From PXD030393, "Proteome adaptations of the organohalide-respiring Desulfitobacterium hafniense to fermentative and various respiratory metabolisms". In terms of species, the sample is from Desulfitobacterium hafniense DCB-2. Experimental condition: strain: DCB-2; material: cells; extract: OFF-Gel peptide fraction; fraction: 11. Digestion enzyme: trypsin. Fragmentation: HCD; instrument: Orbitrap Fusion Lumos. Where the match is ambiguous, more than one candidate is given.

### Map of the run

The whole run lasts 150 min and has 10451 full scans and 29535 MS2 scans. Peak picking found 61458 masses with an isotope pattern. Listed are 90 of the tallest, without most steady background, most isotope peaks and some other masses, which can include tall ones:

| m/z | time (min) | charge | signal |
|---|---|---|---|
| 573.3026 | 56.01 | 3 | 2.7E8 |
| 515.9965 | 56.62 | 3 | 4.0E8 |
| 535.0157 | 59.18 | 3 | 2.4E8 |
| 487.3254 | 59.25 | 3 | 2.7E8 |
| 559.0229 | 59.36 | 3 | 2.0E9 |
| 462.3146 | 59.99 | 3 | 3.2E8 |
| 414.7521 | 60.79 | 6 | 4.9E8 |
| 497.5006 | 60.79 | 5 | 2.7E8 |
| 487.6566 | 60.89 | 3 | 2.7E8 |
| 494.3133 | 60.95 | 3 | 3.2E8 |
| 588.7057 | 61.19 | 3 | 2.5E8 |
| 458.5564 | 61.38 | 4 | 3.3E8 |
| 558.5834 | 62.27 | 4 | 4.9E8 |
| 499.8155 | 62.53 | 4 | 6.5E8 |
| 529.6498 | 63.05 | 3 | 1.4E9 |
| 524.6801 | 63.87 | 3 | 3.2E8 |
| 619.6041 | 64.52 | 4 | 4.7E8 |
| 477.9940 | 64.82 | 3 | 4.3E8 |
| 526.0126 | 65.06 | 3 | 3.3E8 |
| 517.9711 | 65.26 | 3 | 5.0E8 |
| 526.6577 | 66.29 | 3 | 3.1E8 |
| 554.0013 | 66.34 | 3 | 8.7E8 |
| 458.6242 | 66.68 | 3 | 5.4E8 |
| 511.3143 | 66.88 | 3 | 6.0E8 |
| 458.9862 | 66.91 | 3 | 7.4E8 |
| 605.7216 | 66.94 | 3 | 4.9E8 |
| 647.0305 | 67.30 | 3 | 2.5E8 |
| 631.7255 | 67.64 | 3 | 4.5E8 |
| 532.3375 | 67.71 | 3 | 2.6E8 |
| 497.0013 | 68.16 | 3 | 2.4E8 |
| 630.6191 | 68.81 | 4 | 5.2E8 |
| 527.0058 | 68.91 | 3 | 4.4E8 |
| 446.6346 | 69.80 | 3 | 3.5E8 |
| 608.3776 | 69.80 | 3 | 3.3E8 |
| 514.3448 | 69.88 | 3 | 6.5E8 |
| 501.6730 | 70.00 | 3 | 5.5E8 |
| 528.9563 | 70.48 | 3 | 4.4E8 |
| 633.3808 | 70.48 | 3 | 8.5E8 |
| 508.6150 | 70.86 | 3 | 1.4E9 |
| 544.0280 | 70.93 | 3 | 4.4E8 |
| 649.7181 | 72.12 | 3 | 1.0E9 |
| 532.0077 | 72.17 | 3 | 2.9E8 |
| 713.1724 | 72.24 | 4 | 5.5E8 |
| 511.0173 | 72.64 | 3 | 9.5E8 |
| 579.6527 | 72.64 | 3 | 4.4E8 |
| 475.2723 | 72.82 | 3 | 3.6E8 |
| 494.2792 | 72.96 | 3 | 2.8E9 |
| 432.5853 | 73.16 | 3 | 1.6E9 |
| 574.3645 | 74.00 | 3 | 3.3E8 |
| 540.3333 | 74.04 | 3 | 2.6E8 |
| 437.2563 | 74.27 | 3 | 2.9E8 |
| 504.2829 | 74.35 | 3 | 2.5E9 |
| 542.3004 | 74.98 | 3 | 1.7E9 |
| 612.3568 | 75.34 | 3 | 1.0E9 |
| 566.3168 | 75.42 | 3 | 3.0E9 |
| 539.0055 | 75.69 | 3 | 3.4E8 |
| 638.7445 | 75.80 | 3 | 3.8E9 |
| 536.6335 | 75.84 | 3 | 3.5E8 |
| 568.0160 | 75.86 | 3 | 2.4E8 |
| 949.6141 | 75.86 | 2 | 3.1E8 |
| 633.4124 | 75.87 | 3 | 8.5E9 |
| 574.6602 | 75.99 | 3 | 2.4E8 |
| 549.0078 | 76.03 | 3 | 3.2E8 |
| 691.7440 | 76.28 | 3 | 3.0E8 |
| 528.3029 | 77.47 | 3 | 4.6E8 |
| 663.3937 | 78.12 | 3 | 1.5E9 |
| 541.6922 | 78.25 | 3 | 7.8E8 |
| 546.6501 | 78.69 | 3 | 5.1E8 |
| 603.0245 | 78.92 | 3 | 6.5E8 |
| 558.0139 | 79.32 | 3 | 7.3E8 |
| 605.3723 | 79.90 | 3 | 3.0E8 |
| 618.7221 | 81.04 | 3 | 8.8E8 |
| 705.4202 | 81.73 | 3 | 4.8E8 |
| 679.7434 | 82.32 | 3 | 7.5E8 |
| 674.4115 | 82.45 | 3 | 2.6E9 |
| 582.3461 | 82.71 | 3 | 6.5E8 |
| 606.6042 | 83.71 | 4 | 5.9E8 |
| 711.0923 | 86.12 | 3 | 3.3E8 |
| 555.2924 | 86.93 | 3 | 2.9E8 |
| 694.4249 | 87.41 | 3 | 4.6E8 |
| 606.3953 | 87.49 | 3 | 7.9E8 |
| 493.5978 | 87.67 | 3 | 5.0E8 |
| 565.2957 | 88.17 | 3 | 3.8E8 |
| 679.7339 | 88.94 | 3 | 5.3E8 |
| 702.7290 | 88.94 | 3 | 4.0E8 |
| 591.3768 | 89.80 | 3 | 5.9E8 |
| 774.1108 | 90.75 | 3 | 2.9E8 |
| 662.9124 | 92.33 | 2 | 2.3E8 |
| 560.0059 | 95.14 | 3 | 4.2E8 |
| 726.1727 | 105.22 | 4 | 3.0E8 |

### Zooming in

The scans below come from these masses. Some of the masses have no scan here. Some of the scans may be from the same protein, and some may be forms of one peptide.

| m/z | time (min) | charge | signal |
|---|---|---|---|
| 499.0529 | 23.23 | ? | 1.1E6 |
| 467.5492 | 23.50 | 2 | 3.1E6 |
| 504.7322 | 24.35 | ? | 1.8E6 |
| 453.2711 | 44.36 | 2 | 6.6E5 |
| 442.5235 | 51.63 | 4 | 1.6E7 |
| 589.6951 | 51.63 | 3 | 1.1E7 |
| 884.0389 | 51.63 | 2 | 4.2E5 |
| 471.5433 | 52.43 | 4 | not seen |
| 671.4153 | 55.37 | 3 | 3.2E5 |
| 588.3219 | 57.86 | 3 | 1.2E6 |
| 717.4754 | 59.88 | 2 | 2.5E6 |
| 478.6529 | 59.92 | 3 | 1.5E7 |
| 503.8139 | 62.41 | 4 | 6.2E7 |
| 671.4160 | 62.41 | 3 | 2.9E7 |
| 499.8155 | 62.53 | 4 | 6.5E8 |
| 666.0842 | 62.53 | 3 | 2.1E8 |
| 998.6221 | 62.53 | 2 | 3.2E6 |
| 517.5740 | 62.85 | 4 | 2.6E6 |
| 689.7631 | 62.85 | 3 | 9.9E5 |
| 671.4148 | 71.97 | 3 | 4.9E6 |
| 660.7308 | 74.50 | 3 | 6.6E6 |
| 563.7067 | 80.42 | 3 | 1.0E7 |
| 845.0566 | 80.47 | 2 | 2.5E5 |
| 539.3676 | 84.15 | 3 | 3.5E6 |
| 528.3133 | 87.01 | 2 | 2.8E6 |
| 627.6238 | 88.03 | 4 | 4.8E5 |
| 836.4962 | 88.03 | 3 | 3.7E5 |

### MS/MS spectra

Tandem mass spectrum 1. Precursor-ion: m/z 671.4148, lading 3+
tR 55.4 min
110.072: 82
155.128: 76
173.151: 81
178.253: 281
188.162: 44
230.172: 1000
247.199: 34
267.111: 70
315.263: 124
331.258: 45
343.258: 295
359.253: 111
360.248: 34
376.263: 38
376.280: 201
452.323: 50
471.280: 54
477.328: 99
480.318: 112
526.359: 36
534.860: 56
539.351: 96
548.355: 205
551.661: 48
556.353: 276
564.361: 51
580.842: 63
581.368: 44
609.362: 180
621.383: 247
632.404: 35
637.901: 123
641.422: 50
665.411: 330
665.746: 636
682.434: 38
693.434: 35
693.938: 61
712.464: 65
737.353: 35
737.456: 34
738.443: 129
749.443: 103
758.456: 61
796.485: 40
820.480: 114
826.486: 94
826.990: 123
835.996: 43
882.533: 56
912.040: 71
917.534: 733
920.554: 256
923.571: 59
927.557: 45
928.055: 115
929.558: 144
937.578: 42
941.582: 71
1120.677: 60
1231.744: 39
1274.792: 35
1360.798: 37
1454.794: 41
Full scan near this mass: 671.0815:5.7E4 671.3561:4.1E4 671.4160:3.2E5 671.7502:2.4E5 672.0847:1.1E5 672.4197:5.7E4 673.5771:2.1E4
Interpreted peaks: none
Possible peptides: unidentified

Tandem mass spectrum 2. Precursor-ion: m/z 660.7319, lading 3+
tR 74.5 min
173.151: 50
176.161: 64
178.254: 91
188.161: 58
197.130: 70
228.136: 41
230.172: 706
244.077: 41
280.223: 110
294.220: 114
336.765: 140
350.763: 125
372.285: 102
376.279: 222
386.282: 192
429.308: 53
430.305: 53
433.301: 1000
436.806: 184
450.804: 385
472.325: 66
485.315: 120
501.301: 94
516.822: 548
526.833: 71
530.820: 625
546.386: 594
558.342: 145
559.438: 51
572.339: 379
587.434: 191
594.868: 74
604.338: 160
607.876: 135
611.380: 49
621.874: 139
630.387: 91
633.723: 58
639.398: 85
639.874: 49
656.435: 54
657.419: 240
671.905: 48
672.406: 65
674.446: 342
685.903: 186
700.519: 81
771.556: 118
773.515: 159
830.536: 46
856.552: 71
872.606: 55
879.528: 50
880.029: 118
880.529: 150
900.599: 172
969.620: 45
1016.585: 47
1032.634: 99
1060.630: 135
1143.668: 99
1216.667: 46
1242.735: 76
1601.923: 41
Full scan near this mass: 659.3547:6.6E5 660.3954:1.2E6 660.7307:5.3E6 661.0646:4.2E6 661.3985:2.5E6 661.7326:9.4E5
Interpreted peaks:
| m/z | ion |
|---|---|
| 376.28 | y1 +K[+229.1629] |
| 433.30 | y2 +G |
| 546.39 | y3 +I |
| 674.45 | y4 +Q |
| 773.52 | y5 +V |
| 587.43 | b1 +[+229.1629]-K[+229.1629] |
| 294.22 | b1^2 |
| 700.52 | b2 +L |
| 350.76 | b2^2 |
| 771.56 | b3 +A |
| 386.28 | b3^2 |
| 900.60 | b4 +E |
| 450.80 | b4^2 |
| 1060.63 | b5 +C[+57.0215] |
| 530.82 | b5^2 |
| 604.34 | b6^2 +M[+15.9949] |
| 656.44 | y4-H2O |
| 657.42 | y4-NH3 |
| 856.55 | y6-CH4SO |
| 1016.59 | y7-CH4SO |
| 1216.67 | y9-CH4SO |
| 1143.67 | b6-CH4SO |
| 1242.74 | b7-CH4SO |
| 559.44 | a1 |
| 872.61 | a4 |
| 1032.63 | a5 |
| 639.40 | precursor-CH4SO^3 |
| 228.14 | internal VQ |
| 230.17 | intact tag |
Possible peptides:
1. [+229.1629]-K[+229.1629]LAEC[+57.0215]M[+15.9949]VQIGK[+229.1629] 0.99

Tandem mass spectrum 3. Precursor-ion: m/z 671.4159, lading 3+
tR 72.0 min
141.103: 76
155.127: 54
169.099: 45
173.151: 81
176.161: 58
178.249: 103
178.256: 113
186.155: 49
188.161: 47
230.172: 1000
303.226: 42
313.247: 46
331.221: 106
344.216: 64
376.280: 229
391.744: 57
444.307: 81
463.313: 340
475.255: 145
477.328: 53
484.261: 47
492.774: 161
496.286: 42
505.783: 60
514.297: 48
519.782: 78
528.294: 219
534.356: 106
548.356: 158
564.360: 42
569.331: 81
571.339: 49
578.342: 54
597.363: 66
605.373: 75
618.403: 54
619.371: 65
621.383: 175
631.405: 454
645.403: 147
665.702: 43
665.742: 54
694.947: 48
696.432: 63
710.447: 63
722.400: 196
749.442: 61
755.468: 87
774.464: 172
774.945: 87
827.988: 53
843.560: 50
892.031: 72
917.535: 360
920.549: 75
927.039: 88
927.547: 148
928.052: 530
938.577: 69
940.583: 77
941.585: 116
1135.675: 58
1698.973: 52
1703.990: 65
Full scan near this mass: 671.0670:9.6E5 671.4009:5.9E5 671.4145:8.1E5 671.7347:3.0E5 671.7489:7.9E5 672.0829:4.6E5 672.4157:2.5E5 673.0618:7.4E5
Interpreted peaks:
| m/z | ion |
|---|---|
| 376.28 | y1 +K[+229.1629] |
| 477.33 | y2 +T |
| 564.36 | y3 +S |
| 621.38 | y4 +G |
| 749.44 | y5 +Q |
| 917.54 | y7 +PA |
| 548.36 | b5^2 |
| 696.43 | b8^2 +PAQ |
| 597.36 | a3 |
| 665.74 | precursor-NH3^3 |
| 230.17 | intact tag |
Possible peptides:
1. [+229.1629]-LH[+15.9949]ELK[+229.1629]PAQGSTK[+229.1629] 0.70
2. something else 0.30

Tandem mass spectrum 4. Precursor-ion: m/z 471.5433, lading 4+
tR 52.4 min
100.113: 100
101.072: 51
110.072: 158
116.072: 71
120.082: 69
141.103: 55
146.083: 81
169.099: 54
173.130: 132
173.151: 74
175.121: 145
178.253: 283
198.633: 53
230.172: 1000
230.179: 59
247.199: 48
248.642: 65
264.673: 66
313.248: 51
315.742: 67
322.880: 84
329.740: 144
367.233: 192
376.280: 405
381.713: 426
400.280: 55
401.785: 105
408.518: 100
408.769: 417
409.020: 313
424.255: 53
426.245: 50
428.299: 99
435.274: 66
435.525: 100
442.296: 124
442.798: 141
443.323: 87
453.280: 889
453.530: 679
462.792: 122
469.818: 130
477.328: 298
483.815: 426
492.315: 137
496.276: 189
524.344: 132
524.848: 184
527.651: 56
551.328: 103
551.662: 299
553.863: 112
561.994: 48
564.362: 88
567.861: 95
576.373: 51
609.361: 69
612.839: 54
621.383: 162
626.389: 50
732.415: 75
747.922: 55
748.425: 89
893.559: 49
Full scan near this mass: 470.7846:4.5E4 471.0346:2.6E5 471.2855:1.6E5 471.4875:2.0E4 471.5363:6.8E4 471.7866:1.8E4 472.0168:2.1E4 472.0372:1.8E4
Interpreted peaks:
| m/z | ion |
|---|---|
| 376.28 | y1 +K[+229.1629] |
| 477.33 | y2 +T |
| 564.36 | y3 +S |
| 621.38 | y4 +G |
| 367.23 | b1 +[+229.1629]-H |
| 496.28 | b2 +E |
| 248.64 | b2^2 |
| 609.36 | b3 +L |
| 483.82 | b4^2 +K[+229.1629] |
| 322.88 | b4^3 |
| 567.86 | b6^2 +PA |
| 732.42 | y5-NH3 |
| 101.07 | imm. Q |
| 110.07 | imm. H |
| 230.17 | intact tag |
Possible peptides:
1. [+229.1629]-HELK[+229.1629]PAQGSTK[+229.1629] 0.99

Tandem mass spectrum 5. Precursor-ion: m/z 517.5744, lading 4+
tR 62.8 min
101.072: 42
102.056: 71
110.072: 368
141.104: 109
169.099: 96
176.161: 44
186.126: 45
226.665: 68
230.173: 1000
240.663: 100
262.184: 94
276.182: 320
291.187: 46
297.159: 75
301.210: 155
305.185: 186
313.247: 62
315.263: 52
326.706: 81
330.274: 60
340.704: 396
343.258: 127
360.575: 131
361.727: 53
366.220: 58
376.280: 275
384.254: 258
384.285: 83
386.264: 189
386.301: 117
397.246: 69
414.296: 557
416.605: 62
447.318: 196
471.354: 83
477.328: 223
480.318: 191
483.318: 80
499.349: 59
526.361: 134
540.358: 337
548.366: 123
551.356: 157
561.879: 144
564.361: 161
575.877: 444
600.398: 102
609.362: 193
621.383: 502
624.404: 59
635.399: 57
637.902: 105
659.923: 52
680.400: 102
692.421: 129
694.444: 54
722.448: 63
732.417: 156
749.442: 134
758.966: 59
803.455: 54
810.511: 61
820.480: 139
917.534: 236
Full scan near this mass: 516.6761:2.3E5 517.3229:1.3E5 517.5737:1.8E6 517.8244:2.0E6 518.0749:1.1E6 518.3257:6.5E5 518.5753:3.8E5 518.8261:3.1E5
Interpreted peaks:
| m/z | ion |
|---|---|
| 447.32 | y2 +K[+229.1629]A |
| 548.37 | y3 +T |
| 635.40 | y4 +S |
| 692.42 | y5 +G |
| 820.48 | y6 +Q |
| 343.26 | b1 +[+229.1629]-L |
| 480.32 | b2 +H |
| 240.66 | b2^2 |
| 609.36 | b3 +E |
| 305.19 | b3^2 |
| 722.45 | b4 +L |
| 361.73 | b4^2 |
| 540.36 | b5^2 +K[+229.1629] |
| 360.58 | b5^3 |
| 624.40 | b7^2 +PA |
| 416.61 | b7^3 |
| 803.46 | y6-NH3 |
| 315.26 | a1 |
| 297.16 | internal PAQ |
| 526.36 | internal K[+229.1629]PA |
| 600.40 | internal ELK[+229.1629] |
| 101.07 | imm. Q |
| 102.06 | imm. E |
| 110.07 | imm. H |
| 230.17 | intact tag |
Possible peptides:
1. [+229.1629]-LHELK[+229.1629]PAQGSTK[+229.1629]A 0.85
2. [+229.1629]-LHELK[+229.1629]APQGSTK[+229.1629]A 0.15
These differ by one swap of neighbours.

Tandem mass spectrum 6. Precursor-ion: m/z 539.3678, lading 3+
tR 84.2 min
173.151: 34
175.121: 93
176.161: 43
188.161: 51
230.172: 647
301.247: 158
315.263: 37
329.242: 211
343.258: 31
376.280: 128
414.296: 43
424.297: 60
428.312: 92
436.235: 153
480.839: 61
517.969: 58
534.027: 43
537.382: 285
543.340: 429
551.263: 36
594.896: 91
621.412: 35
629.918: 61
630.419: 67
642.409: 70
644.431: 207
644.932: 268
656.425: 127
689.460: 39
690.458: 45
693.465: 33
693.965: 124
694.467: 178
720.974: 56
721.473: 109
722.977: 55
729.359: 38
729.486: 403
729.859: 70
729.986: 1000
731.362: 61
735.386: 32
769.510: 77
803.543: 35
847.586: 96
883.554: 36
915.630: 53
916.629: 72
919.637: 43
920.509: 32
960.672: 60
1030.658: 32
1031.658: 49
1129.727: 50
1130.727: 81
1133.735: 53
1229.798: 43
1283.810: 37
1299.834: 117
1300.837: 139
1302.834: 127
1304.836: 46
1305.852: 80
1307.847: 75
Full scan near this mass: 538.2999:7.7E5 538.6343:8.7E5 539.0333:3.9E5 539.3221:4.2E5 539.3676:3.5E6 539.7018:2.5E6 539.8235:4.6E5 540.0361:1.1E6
Interpreted peaks:
| m/z | ion |
|---|---|
| 376.28 | y1 +K[+229.1629] |
| 847.59 | y3 +NK[+229.1629] |
| 424.30 | y3^2 |
| 960.67 | y4 +I |
| 480.84 | y4^2 |
| 537.38 | y5^2 +I |
| 594.90 | y6^2 +D |
| 644.43 | y7^2 +V |
| 329.24 | b1 +[+229.1629]-V |
| 428.31 | b2 +V |
| 543.34 | b3 +D |
| 656.43 | b4 +I |
| 769.51 | b5 +I |
| 883.55 | b6 +N |
| 301.25 | a1 |
| 230.17 | intact tag |
| 644.93 | y7^2 M+1 |
Possible peptides:
1. [+229.1629]-VVDIINK[+229.1629]K[+229.1629] 0.99

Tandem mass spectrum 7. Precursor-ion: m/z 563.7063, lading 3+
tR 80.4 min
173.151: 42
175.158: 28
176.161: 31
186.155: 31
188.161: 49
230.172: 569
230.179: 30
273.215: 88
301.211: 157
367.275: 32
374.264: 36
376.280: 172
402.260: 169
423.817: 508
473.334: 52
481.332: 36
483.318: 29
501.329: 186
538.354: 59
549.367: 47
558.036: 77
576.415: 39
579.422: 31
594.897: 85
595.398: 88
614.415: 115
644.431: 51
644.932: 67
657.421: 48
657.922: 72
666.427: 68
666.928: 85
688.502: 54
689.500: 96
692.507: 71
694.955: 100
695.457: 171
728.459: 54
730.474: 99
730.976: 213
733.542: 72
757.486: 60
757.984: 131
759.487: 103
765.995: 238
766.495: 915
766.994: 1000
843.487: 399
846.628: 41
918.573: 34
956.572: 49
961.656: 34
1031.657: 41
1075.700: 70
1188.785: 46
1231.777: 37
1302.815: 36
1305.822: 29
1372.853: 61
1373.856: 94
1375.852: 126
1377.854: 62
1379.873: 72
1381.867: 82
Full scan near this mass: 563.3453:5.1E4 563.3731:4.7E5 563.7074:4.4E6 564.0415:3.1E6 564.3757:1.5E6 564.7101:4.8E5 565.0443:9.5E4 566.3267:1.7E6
Interpreted peaks:
| m/z | ion |
|---|---|
| 376.28 | y1 +K[+229.1629] |
| 733.54 | y2 +K[+229.1629] |
| 367.28 | y2^2 |
| 846.63 | y3 +I |
| 423.82 | y3^2 |
| 961.66 | y4 +D |
| 481.33 | y4^2 |
| 1075.70 | y5 +N |
| 538.35 | y5^2 |
| 1188.79 | y6 +L |
| 594.90 | y6^2 |
| 644.43 | y7^2 +V |
| 694.96 | y8^2 +T |
| 301.21 | b1 +[+229.1629]-A |
| 402.26 | b2 +T |
| 501.33 | b3 +V |
| 614.42 | b4 +L |
| 728.46 | b5 +N |
| 843.49 | b6 +D |
| 956.57 | b7 +I |
| 657.42 | b8^2 +K[+229.1629] |
| 483.32 | b3-H2O |
| 273.22 | a1 |
| 374.26 | a2 |
| 473.33 | a3 |
| 558.04 | precursor-NH3^3 |
| 230.17 | intact tag |
| 595.40 | y6^2 M+1 |
| 644.93 | y7^2 M+1 |
| 657.92 | b8^2 M+1 |
Possible peptides:
1. [+229.1629]-ATVLNDIK[+229.1629]K[+229.1629] 0.99

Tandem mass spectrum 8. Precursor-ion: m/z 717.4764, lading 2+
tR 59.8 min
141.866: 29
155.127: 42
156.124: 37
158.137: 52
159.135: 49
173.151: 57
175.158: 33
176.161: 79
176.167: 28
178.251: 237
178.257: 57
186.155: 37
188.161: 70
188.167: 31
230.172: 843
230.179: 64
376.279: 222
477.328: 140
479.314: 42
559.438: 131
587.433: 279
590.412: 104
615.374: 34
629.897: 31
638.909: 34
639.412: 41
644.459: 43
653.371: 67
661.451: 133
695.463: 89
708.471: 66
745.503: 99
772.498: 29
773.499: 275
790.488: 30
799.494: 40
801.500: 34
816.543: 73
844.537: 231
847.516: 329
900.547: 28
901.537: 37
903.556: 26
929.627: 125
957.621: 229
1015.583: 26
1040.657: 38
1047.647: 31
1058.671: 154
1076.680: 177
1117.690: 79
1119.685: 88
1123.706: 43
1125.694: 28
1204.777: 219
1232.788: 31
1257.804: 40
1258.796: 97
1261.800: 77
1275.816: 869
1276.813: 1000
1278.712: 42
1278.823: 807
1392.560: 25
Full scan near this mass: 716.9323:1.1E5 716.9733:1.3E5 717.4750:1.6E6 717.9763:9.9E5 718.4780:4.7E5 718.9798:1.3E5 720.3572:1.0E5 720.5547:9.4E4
Interpreted peaks:
| m/z | ion |
|---|---|
| 376.28 | y1 +K[+229.1629] |
| 477.33 | y2 +T |
| 590.41 | y3 +L |
| 661.45 | y4 +A |
| 790.49 | y5 +E |
| 847.52 | y6 +G |
| 587.43 | b1 +[+229.1629]-K[+229.1629] |
| 644.46 | b2 +G |
| 773.50 | b3 +E |
| 844.54 | b4 +A |
| 957.62 | b5 +L |
| 479.31 | b5^2 |
| 1058.67 | b6 +T |
| 1040.66 | b6-H2O |
| 559.44 | a1 |
| 745.50 | a3 |
| 816.54 | a4 |
| 929.63 | a5 |
| 708.47 | precursor-H2O^2 |
| 230.17 | intact tag |
Possible peptides:
1. [+229.1629]-K[+229.1629]GEALTK[+229.1629] 0.99

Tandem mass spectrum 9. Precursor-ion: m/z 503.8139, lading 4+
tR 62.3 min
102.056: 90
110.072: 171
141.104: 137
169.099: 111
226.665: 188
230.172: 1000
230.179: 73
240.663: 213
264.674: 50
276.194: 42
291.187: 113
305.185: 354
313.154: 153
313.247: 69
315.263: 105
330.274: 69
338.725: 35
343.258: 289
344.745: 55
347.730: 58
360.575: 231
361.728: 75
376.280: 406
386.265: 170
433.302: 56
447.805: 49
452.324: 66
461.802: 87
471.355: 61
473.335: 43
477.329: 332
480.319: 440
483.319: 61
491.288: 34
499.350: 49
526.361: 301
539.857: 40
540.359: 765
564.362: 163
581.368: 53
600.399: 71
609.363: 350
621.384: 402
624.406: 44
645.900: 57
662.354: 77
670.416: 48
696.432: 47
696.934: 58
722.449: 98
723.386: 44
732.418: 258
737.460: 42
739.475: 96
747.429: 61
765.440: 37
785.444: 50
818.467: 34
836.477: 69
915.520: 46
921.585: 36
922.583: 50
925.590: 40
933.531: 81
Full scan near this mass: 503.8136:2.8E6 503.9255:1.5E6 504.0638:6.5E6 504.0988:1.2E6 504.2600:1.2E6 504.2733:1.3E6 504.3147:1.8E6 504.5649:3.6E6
Interpreted peaks: none
Possible peptides: unknown

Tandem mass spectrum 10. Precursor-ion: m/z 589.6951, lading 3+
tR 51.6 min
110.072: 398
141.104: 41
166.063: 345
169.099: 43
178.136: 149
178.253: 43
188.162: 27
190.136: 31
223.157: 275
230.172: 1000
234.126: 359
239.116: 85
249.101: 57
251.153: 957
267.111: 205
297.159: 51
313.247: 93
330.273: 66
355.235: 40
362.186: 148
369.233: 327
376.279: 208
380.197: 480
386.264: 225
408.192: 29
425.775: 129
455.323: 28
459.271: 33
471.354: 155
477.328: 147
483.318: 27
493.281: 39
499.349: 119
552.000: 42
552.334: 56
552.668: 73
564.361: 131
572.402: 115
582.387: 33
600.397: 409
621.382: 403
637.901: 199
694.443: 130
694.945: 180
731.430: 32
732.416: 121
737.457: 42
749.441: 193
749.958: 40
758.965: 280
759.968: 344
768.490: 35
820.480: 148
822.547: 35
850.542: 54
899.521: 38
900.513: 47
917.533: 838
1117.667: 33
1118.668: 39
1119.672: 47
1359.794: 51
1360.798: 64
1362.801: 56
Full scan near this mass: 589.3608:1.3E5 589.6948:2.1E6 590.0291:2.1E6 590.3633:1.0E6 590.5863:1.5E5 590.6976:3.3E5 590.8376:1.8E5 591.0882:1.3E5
Against scan 4, this peptide measures about 116.08 Da lighter. The peaks in common include scan 4's y1, y2, y3 and y4. Shifted by that mass, divided by the ion's charge: scan 4's b1 to 251.15 (b2 here), b2 to 380.20 (b3 here), b3 to 493.28 (b4 here), b4^2 to 425.78 (b5^2 here).
Interpreted peaks:
| m/z | ion |
|---|---|
| 376.28 | y1 +K[+229.1629] |
| 477.33 | y2 +T |
| 564.36 | y3 +S |
| 621.38 | y4 +G |
| 749.44 | y5 +Q |
| 820.48 | y6 +A |
| 917.53 | y7 +P |
| 459.27 | y7^2 |
| 637.90 | y8^2 +K[+229.1629] |
| 694.44 | y9^2 +L |
| 758.97 | y10^2 +E |
| 552.00 | y11^3 +H |
| 251.15 | b2 +LH |
| 380.20 | b3 +E |
| 493.28 | b4 +L |
| 850.54 | b5 +K[+229.1629] |
| 425.78 | b5^2 |
| 731.43 | y5-H2O |
| 732.42 | y5-NH3 |
| 899.52 | y7-H2O |
| 900.51 | y7-NH3 |
| 749.96 | y10-H2O^2 |
| 362.19 | b3-H2O |
| 223.16 | a2 |
| 822.55 | a5 |
| 141.10 | internal PA-CO |
| 169.10 | internal PA |
| 239.12 | internal HE-CO |
| 249.10 | internal HE-H2O |
| 267.11 | internal HE |
| 297.16 | internal PAQ |
| 455.32 | internal K[+229.1629]P |
| 471.35 | internal LK[+229.1629] |
| 582.39 | internal ELK[+229.1629]-H2O |
| 600.40 | internal ELK[+229.1629] |
| 737.46 | internal HELK[+229.1629] |
| 110.07 | imm. H |
| 230.17 | intact tag |
| 552.33 | y11^3 M+1 |
| 552.67 | y11^3 M+2 |
| 694.95 | y9^2 M+1 |
Possible peptides:
1. LHELK[+229.1629]PAQGSTK[+229.1629] 0.99

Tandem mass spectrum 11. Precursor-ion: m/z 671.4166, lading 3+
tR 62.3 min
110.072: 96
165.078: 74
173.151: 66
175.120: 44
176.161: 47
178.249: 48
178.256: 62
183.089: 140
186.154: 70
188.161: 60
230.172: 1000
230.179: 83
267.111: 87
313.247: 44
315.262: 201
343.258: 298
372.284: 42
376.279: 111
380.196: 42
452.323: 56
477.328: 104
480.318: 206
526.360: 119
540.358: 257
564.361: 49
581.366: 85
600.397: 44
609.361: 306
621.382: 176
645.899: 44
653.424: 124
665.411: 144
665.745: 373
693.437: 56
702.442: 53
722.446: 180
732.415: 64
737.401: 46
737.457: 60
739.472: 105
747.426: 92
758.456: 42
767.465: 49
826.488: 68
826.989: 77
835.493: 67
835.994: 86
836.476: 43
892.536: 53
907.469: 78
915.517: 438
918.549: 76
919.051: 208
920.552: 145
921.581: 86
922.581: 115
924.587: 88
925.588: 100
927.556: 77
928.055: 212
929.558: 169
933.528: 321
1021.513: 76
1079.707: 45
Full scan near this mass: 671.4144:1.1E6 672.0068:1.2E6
Relative to scan 10, this peptide measures about 245.16 Da heavier. Recurring here: scan 10's y1, y2, y3 and y4.
Interpreted peaks:
| m/z | ion |
|---|---|
| 376.28 | y1 +K[+229.1629] |
| 477.33 | y2 +T |
| 564.36 | y3 +S |
| 621.38 | y4 +G |
| 933.53 | y7 +P[+15.9949]AQ |
| 645.90 | y8^2 +K[+229.1629] |
| 702.44 | y9^2 +L |
| 835.49 | y11^2 +HE |
| 343.26 | b1 +[+229.1629]-L |
| 480.32 | b2 +H |
| 609.36 | b3 +E |
| 722.45 | b4 +L |
| 1079.71 | b5 +K[+229.1629] |
| 540.36 | b5^2 |
| 732.42 | y5-NH3 |
| 915.52 | y7-H2O |
| 693.44 | y9-H2O^2 |
| 758.46 | y10-NH3^2 |
| 826.49 | y11-H2O^2 |
| 315.26 | a1 |
| 452.32 | a2 |
| 581.37 | a3 |
| 665.41 | precursor-H2O^3 |
| 665.75 | precursor-NH3^3 |
| 267.11 | internal HE |
| 380.20 | internal HEL |
| 600.40 | internal ELK[+229.1629] |
| 737.46 | internal HELK[+229.1629] |
| 110.07 | imm. H |
| 230.17 | intact tag |
| 826.99 | y11-H2O^2 M+1 |
| 835.99 | y11^2 M+1 |
Possible peptides:
1. [+229.1629]-LHELK[+229.1629]P[+15.9949]AQGSTK[+229.1629] 0.60
2. something else 0.40

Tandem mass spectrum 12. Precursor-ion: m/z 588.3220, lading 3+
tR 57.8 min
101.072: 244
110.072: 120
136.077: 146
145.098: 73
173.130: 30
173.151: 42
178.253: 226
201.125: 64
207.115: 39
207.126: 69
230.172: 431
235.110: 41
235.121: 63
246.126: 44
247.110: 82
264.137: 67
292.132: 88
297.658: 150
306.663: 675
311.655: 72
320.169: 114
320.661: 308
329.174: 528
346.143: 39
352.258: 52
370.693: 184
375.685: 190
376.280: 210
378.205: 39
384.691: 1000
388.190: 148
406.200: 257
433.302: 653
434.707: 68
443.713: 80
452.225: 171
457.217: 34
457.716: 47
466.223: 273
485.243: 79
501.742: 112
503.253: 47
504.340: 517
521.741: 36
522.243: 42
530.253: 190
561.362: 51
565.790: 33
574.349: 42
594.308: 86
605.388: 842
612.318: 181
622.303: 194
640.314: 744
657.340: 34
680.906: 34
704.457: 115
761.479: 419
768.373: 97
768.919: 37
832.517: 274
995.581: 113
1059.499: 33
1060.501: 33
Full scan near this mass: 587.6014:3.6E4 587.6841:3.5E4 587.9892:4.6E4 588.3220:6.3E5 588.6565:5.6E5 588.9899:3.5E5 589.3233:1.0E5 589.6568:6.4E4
Interpreted peaks:
| m/z | ion |
|---|---|
| 376.28 | y1 +K[+229.1629] |
| 433.30 | y2 +G |
| 504.34 | y3 +A |
| 605.39 | y4 +T |
| 704.46 | y5 +V |
| 761.48 | y6 +G |
| 832.52 | y7 +A |
| 995.58 | y8 +Y |
| 503.25 | b2 +[+229.1629]-C[+57.0215]P[+15.9949] |
| 640.31 | b3 +H |
| 320.66 | b3^2 |
| 768.37 | b4 +Q |
| 384.69 | b4^2 |
| 466.22 | b5^2 +Y |
| 501.74 | b6^2 +A |
| 1059.50 | b7 +G |
| 530.25 | b7^2 |
| 485.24 | b2-H2O |
| 622.30 | b3-H2O |
| 311.66 | b3-H2O^2 |
| 375.69 | b4-H2O^2 |
| 457.22 | b5-H2O^2 |
| 521.74 | b7-NH3^2 |
| 612.32 | a3 |
| 173.13 | internal VT-CO |
| 201.13 | internal VT |
| 207.12 | internal YA-CO |
| 235.11 | internal YA |
| 264.14 | internal QY-CO |
| 292.13 | internal QY |
| 101.07 | imm. Q |
| 110.07 | imm. H |
| 136.08 | imm. Y |
| 230.17 | intact tag |
| 522.24 | b7-NH3^2 M+1 |
| 1060.50 | b7 M+1 |
Possible peptides:
1. [+229.1629]-C[+57.0215]P[+15.9949]HQYAGVTAGK[+229.1629] 0.75
2. something else 0.25

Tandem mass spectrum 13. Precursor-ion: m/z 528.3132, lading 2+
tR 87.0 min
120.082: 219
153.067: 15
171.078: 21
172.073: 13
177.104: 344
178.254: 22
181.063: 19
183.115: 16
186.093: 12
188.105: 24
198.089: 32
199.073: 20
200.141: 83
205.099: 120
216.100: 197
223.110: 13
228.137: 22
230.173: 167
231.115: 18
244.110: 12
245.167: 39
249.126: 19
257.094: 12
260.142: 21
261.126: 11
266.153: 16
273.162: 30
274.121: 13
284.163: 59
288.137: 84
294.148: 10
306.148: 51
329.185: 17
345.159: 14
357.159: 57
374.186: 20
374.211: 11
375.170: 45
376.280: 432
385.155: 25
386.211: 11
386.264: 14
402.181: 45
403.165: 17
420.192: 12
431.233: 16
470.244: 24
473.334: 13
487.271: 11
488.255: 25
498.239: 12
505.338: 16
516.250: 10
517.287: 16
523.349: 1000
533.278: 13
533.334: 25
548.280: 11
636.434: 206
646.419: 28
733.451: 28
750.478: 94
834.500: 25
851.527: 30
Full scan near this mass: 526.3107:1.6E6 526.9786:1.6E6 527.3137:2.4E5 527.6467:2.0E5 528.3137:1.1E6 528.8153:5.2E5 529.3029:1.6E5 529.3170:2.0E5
Interpreted peaks:
| m/z | ion |
|---|---|
| 376.28 | y1 +K[+229.1629] |
| 523.35 | y2 +F |
| 636.43 | y3 +I |
| 750.48 | y4 +N |
| 851.53 | y5 +T |
| 205.10 | b2 +GF |
| 306.15 | b3 +T |
| 420.19 | b4 +N |
| 533.28 | b5 +I |
| 505.34 | y2-H2O |
| 733.45 | y4-NH3 |
| 834.50 | y5-NH3 |
| 288.14 | b3-H2O |
| 402.18 | b4-H2O |
| 403.17 | b4-NH3 |
| 516.25 | b5-NH3 |
| 177.10 | a2 |
| 188.11 | internal TN-CO |
| 198.09 | internal TN-H2O |
| 200.14 | internal NI-CO |
| 216.10 | internal TN |
| 228.14 | internal NI |
| 231.12 | internal FT-H2O |
| 249.13 | internal FT |
| 329.19 | internal TNI |
| 120.08 | imm. F |
| 230.17 | intact tag |
Possible peptides:
1. GFTNIFK[+229.1629] 0.98

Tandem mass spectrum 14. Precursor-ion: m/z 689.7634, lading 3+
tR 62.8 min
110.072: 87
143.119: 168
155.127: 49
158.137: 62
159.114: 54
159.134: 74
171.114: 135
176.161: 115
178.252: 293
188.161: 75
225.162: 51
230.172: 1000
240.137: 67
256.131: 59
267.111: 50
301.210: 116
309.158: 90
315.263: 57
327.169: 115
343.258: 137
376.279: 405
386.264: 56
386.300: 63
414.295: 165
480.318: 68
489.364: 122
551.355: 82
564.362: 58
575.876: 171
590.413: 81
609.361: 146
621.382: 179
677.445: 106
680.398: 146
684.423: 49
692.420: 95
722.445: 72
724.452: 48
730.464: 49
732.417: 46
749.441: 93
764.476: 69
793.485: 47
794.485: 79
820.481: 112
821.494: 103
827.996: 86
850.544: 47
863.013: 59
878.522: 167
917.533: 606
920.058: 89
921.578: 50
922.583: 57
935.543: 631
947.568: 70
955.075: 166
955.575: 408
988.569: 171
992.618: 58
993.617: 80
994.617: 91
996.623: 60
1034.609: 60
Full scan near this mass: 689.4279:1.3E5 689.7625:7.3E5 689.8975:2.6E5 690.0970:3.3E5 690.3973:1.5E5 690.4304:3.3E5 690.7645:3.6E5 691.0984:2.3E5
The same neutral mass as scan 5, at another charge and at about the same time. Shared peaks include that scan's b1, b2, b3, b4, y5 and y6.
Interpreted peaks:
| m/z | ion |
|---|---|
| 692.42 | y5 |
| 820.48 | y6 +Q |
| 988.57 | y8 +PA |
| 794.49 | y11^2 +ELK[+229.1629] |
| 863.01 | y12^2 +H |
| 343.26 | b1 +[+229.1629]-L |
| 480.32 | b2 +H |
| 609.36 | b3 +E |
| 722.45 | b4 +L |
| 315.26 | a1 |
| 110.07 | imm. H |
| 230.17 | intact tag |
Possible peptides:
1. [+229.1629]-LHELK[+229.1629]PAQGSTK[+229.1629]A 0.85
2. something else 0.15

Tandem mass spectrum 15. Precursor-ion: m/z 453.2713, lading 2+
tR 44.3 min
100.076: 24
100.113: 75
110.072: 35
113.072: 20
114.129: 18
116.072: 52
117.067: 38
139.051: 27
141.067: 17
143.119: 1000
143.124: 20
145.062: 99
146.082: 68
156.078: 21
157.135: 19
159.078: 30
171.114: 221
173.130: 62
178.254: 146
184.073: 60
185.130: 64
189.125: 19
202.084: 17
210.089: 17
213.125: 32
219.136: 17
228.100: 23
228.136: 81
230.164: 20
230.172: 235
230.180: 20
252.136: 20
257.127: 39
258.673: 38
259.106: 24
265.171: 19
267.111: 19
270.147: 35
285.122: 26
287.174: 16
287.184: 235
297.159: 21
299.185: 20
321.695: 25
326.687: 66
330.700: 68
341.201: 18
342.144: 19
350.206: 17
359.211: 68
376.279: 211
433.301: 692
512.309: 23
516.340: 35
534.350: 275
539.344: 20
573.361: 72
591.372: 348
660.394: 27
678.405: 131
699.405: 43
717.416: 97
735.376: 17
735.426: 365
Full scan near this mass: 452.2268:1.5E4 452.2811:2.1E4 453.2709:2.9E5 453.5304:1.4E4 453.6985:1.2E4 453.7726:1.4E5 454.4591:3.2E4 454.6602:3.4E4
Interpreted peaks:
| m/z | ion |
|---|---|
| 376.28 | y1 +K[+229.1629] |
| 433.30 | y2 +G |
| 534.35 | y3 +T |
| 591.37 | y4 +G |
| 678.41 | y5 +S |
| 735.43 | y6 +G |
| 171.11 | b2 +GI |
| 228.14 | b3 +G |
| 516.34 | y3-H2O |
| 573.36 | y4-H2O |
| 287.18 | y4-H2O^2 |
| 660.39 | y5-H2O |
| 330.70 | y5-H2O^2 |
| 717.42 | y6-H2O |
| 359.21 | y6-H2O^2 |
| 297.16 | b4-H2O |
| 143.12 | a2 |
| 117.07 | internal GS-CO |
| 141.07 | internal GT-H2O |
| 145.06 | internal GS |
| 159.08 | internal GT |
| 184.07 | internal GSG-H2O |
| 202.08 | internal GSG |
| 230.17 | intact tag |
Possible peptides:
1. GIGSGTGK[+229.1629] 0.99

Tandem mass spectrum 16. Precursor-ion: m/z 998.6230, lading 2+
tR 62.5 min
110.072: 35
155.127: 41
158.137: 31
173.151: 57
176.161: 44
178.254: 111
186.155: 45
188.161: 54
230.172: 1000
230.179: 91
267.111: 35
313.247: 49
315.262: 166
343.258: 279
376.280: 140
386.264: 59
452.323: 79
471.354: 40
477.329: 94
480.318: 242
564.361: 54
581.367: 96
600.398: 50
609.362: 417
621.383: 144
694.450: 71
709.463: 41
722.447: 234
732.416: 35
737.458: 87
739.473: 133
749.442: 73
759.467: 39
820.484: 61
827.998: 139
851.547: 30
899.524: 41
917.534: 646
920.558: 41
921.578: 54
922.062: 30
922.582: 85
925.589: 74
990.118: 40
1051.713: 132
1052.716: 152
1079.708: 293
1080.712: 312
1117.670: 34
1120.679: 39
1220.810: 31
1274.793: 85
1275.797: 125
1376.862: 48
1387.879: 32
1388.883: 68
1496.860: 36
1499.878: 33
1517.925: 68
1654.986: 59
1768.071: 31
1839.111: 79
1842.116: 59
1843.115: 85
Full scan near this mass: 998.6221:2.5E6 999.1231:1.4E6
Compared with scan 10, this peptide measures about 229.17 Da heavier. Shared peaks include that scan's y1, y2, y3, y4, y5, y6, y7 and y9^2. Shifted by that mass: scan 10's b2 to 480.32, b3 to 609.36, b4 to 722.45, b5 to 1079.71.
Interpreted peaks:
| m/z | ion |
|---|---|
| 376.28 | y1 +K[+229.1629] |
| 477.33 | y2 +T |
| 564.36 | y3 +S |
| 621.38 | y4 +G |
| 749.44 | y5 +Q |
| 820.48 | y6 +A |
| 917.53 | y7 +P |
| 1274.79 | y8 +K[+229.1629] |
| 1387.88 | y9 +L |
| 694.45 | y9^2 |
| 343.26 | b1 +[+229.1629]-L |
| 480.32 | b2 +H |
| 609.36 | b3 +E |
| 722.45 | b4 +L |
| 1079.71 | b5 +K[+229.1629] |
| 732.42 | y5-NH3 |
| 899.52 | y7-H2O |
| 315.26 | a1 |
| 452.32 | a2 |
| 581.37 | a3 |
| 1051.71 | a5 |
| 267.11 | internal HE |
| 471.35 | internal LK[+229.1629] |
| 600.40 | internal ELK[+229.1629] |
| 737.46 | internal HELK[+229.1629] |
| 110.07 | imm. H |
| 230.17 | intact tag |
| 1052.72 | a5 M+1 |
| 1080.71 | b5 M+1 |
| 1275.80 | y8 M+1 |
Possible peptides:
1. [+229.1629]-LHELK[+229.1629]PAQGSTK[+229.1629] 0.99

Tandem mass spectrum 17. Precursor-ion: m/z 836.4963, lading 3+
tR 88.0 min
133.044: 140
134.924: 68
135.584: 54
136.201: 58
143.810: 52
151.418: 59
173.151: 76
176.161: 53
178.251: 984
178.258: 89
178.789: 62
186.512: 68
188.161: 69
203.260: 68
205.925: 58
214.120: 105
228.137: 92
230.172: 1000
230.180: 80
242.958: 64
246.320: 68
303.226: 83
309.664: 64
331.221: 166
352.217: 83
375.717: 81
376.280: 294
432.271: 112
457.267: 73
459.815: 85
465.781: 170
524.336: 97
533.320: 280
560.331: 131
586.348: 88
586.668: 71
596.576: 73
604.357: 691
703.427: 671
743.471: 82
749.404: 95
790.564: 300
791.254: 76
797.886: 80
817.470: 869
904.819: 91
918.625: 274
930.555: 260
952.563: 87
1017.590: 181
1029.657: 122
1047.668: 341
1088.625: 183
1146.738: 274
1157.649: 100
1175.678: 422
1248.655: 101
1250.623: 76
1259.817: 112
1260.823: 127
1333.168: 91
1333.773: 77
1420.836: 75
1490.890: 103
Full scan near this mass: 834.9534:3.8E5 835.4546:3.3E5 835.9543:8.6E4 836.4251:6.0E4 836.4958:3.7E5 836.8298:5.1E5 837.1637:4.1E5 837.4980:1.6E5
Interpreted peaks:
| m/z | ion |
|---|---|
| 376.28 | y1 +K[+229.1629] |
| 790.56 | y3 +GK[+229.1629] |
| 918.63 | y4 +Q |
| 459.82 | y4^2 |
| 1047.67 | y5 +E |
| 524.34 | y5^2 |
| 1146.74 | y6 +V |
| 1259.82 | y7 +L |
| 1490.89 | y9 +AC[+57.0215] |
| 952.56 | y13^2 |
| 331.22 | b1 +[+229.1629]-T |
| 432.27 | b2 +T |
| 533.32 | b3 +T |
| 604.36 | b4 +A |
| 703.43 | b5 +V |
| 817.47 | b6 +N |
| 930.56 | b7 +L |
| 1017.59 | b8 +S |
| 1088.63 | b9 +A |
| 1248.66 | b10 +C[+57.0215] |
| 1029.66 | y5-H2O |
| 586.35 | b4-H2O |
| 303.23 | a1 |
| 214.12 | internal VN |
| 228.14 | internal NL |
| 133.04 | imm. C(cam) |
| 230.17 | intact tag |
| 1260.82 | y7 M+1 |
Possible peptides:
1. [+229.1629]-TTTAVNLSAC[+57.0215]LVEQGK[+229.1629]K[+229.1629] 0.99

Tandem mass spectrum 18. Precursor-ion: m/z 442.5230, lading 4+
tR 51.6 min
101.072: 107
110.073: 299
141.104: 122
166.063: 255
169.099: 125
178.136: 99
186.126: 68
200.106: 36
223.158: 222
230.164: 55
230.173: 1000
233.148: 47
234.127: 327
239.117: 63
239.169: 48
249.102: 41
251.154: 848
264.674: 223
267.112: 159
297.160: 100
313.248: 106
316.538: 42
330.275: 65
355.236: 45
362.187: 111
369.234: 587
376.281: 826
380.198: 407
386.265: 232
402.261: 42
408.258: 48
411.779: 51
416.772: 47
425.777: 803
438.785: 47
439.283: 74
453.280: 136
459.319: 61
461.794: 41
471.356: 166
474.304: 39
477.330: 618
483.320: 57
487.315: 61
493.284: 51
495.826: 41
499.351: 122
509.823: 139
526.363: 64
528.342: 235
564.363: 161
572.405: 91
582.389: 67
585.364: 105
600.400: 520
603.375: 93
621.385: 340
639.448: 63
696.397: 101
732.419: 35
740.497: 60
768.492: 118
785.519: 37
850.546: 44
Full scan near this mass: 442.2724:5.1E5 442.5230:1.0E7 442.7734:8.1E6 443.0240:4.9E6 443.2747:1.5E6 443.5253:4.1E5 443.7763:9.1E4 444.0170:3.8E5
The same neutral mass as scan 10, in a different charge state and at about the same time. The peaks in common include that scan's b3, b4, b5, b5^2, y1, y2, y3 and y4.
Interpreted peaks:
| m/z | ion |
|---|---|
| 376.28 | y1 +K[+229.1629] |
| 477.33 | y2 +T |
| 239.17 | y2^2 |
| 564.36 | y3 +S |
| 621.39 | y4 +G |
| 251.15 | b2 +LH |
| 380.20 | b3 +E |
| 493.28 | b4 +L |
| 850.55 | b5 +K[+229.1629] |
| 425.78 | b5^2 |
| 474.30 | b6^2 +P |
| 316.54 | b6^3 |
| 509.82 | b7^2 +A |
| 459.32 | y2-H2O |
| 230.16 | y2-H2O^2 |
| 603.38 | y4-H2O |
| 732.42 | y5-NH3 |
| 362.19 | b3-H2O |
| 416.77 | b5-H2O^2 |
| 223.16 | a2 |
| 141.10 | internal PA-CO |
| 169.10 | internal PA |
| 200.11 | internal AQ |
| 239.12 | internal HE-CO |
| 249.10 | internal HE-H2O |
| 267.11 | internal HE |
| 297.16 | internal PAQ |
| 471.36 | internal LK[+229.1629] |
| 526.36 | internal K[+229.1629]PA |
| 582.39 | internal ELK[+229.1629]-H2O |
| 600.40 | internal ELK[+229.1629] |
| 639.45 | internal LK[+229.1629]PA |
| 101.07 | imm. Q |
| 110.07 | imm. H |
| 230.17 | intact tag |
Possible peptides:
1. LHELK[+229.1629]PAQGSTK[+229.1629] 0.99

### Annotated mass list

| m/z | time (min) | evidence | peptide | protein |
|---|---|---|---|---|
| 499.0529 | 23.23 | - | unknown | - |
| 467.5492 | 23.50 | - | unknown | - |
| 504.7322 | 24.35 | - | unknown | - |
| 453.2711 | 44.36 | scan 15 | GIGSGTGK[+229.1629] | rplO |
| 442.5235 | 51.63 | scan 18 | LHELK[+229.1629]PAQGSTK[+229.1629] | rplO |
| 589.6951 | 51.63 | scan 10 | LHELK[+229.1629]PAQGSTK[+229.1629] | rplO |
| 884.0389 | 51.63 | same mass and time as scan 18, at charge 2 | LHELK[+229.1629]PAQGSTK[+229.1629] | rplO |
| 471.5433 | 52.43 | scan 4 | [+229.1629]-HELK[+229.1629]PAQGSTK[+229.1629] | rplO |
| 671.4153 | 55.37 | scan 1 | unknown | - |
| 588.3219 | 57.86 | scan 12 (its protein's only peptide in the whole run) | [+229.1629]-C[+57.0215]P[+15.9949]HQYAGVTAGK[+229.1629] (uncertain) | Radical SAM domain protein (B8FTU4), if the peptide is right (rests on one peptide) |
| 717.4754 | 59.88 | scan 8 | [+229.1629]-K[+229.1629]GEALTK[+229.1629] | Pyrimidine-nucleoside phosphorylase (B8FPN3) |
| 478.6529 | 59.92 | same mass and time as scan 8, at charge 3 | [+229.1629]-K[+229.1629]GEALTK[+229.1629] | Pyrimidine-nucleoside phosphorylase (B8FPN3) |
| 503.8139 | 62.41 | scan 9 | unknown | - |
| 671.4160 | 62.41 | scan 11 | [+229.1629]-LHELK[+229.1629]P[+15.9949]AQGSTK[+229.1629] (uncertain) | rplO, if the peptide is right |
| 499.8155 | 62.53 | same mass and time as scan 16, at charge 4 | [+229.1629]-LHELK[+229.1629]PAQGSTK[+229.1629] | rplO |
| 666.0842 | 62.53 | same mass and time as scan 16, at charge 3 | [+229.1629]-LHELK[+229.1629]PAQGSTK[+229.1629] | rplO |
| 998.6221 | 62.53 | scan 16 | [+229.1629]-LHELK[+229.1629]PAQGSTK[+229.1629] | rplO |
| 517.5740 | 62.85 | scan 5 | [+229.1629]-LHELK[+229.1629]PAQGSTK[+229.1629]A | rplO |
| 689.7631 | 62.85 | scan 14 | [+229.1629]-LHELK[+229.1629]PAQGSTK[+229.1629]A | rplO |
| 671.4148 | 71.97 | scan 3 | [+229.1629]-LH[+15.9949]ELK[+229.1629]PAQGSTK[+229.1629] (uncertain) | rplO, if the peptide is right |
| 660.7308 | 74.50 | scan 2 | [+229.1629]-K[+229.1629]LAEC[+57.0215]M[+15.9949]VQIGK[+229.1629] | Pyrimidine-nucleoside phosphorylase (B8FPN3) |
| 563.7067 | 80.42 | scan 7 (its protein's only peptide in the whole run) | [+229.1629]-ATVLNDIK[+229.1629]K[+229.1629] | Radical SAM domain protein (B8FTU4) (rests on one peptide) |
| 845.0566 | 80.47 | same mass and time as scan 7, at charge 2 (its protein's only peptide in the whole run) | [+229.1629]-ATVLNDIK[+229.1629]K[+229.1629] | Radical SAM domain protein (B8FTU4) (rests on one peptide) |
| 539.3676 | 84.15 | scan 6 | [+229.1629]-VVDIINK[+229.1629]K[+229.1629] | Pyrimidine-nucleoside phosphorylase (B8FPN3) |
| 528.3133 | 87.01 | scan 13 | GFTNIFK[+229.1629] | rplO |
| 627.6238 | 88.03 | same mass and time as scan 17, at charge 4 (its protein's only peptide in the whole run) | [+229.1629]-TTTAVNLSAC[+57.0215]LVEQGK[+229.1629]K[+229.1629] | Sporulation initiation inhibitor protein Soj (B8G0L0) (rests on one peptide) |
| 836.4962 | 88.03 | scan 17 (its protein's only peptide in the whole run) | [+229.1629]-TTTAVNLSAC[+57.0215]LVEQGK[+229.1629]K[+229.1629] | Sporulation initiation inhibitor protein Soj (B8G0L0) (rests on one peptide) |

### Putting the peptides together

- Scans 2, 6 and 8: 3 peptides of Pyrimidine-nucleoside phosphorylase (Dhaf_3447, B8FPN3). These scans cover residues 3-10, 12-18 and 216-226 of its 430 residues.
- Scans 4, 5, 10, 13, 14, 15, 16 and 18: 5 peptides of Large ribosomal subunit protein uL15 (rplO, B8G1Y5). These scans cover residues 3-15, 22-29 and 65-71 of its 147 residues. Scans 3 and 11 may belong here too.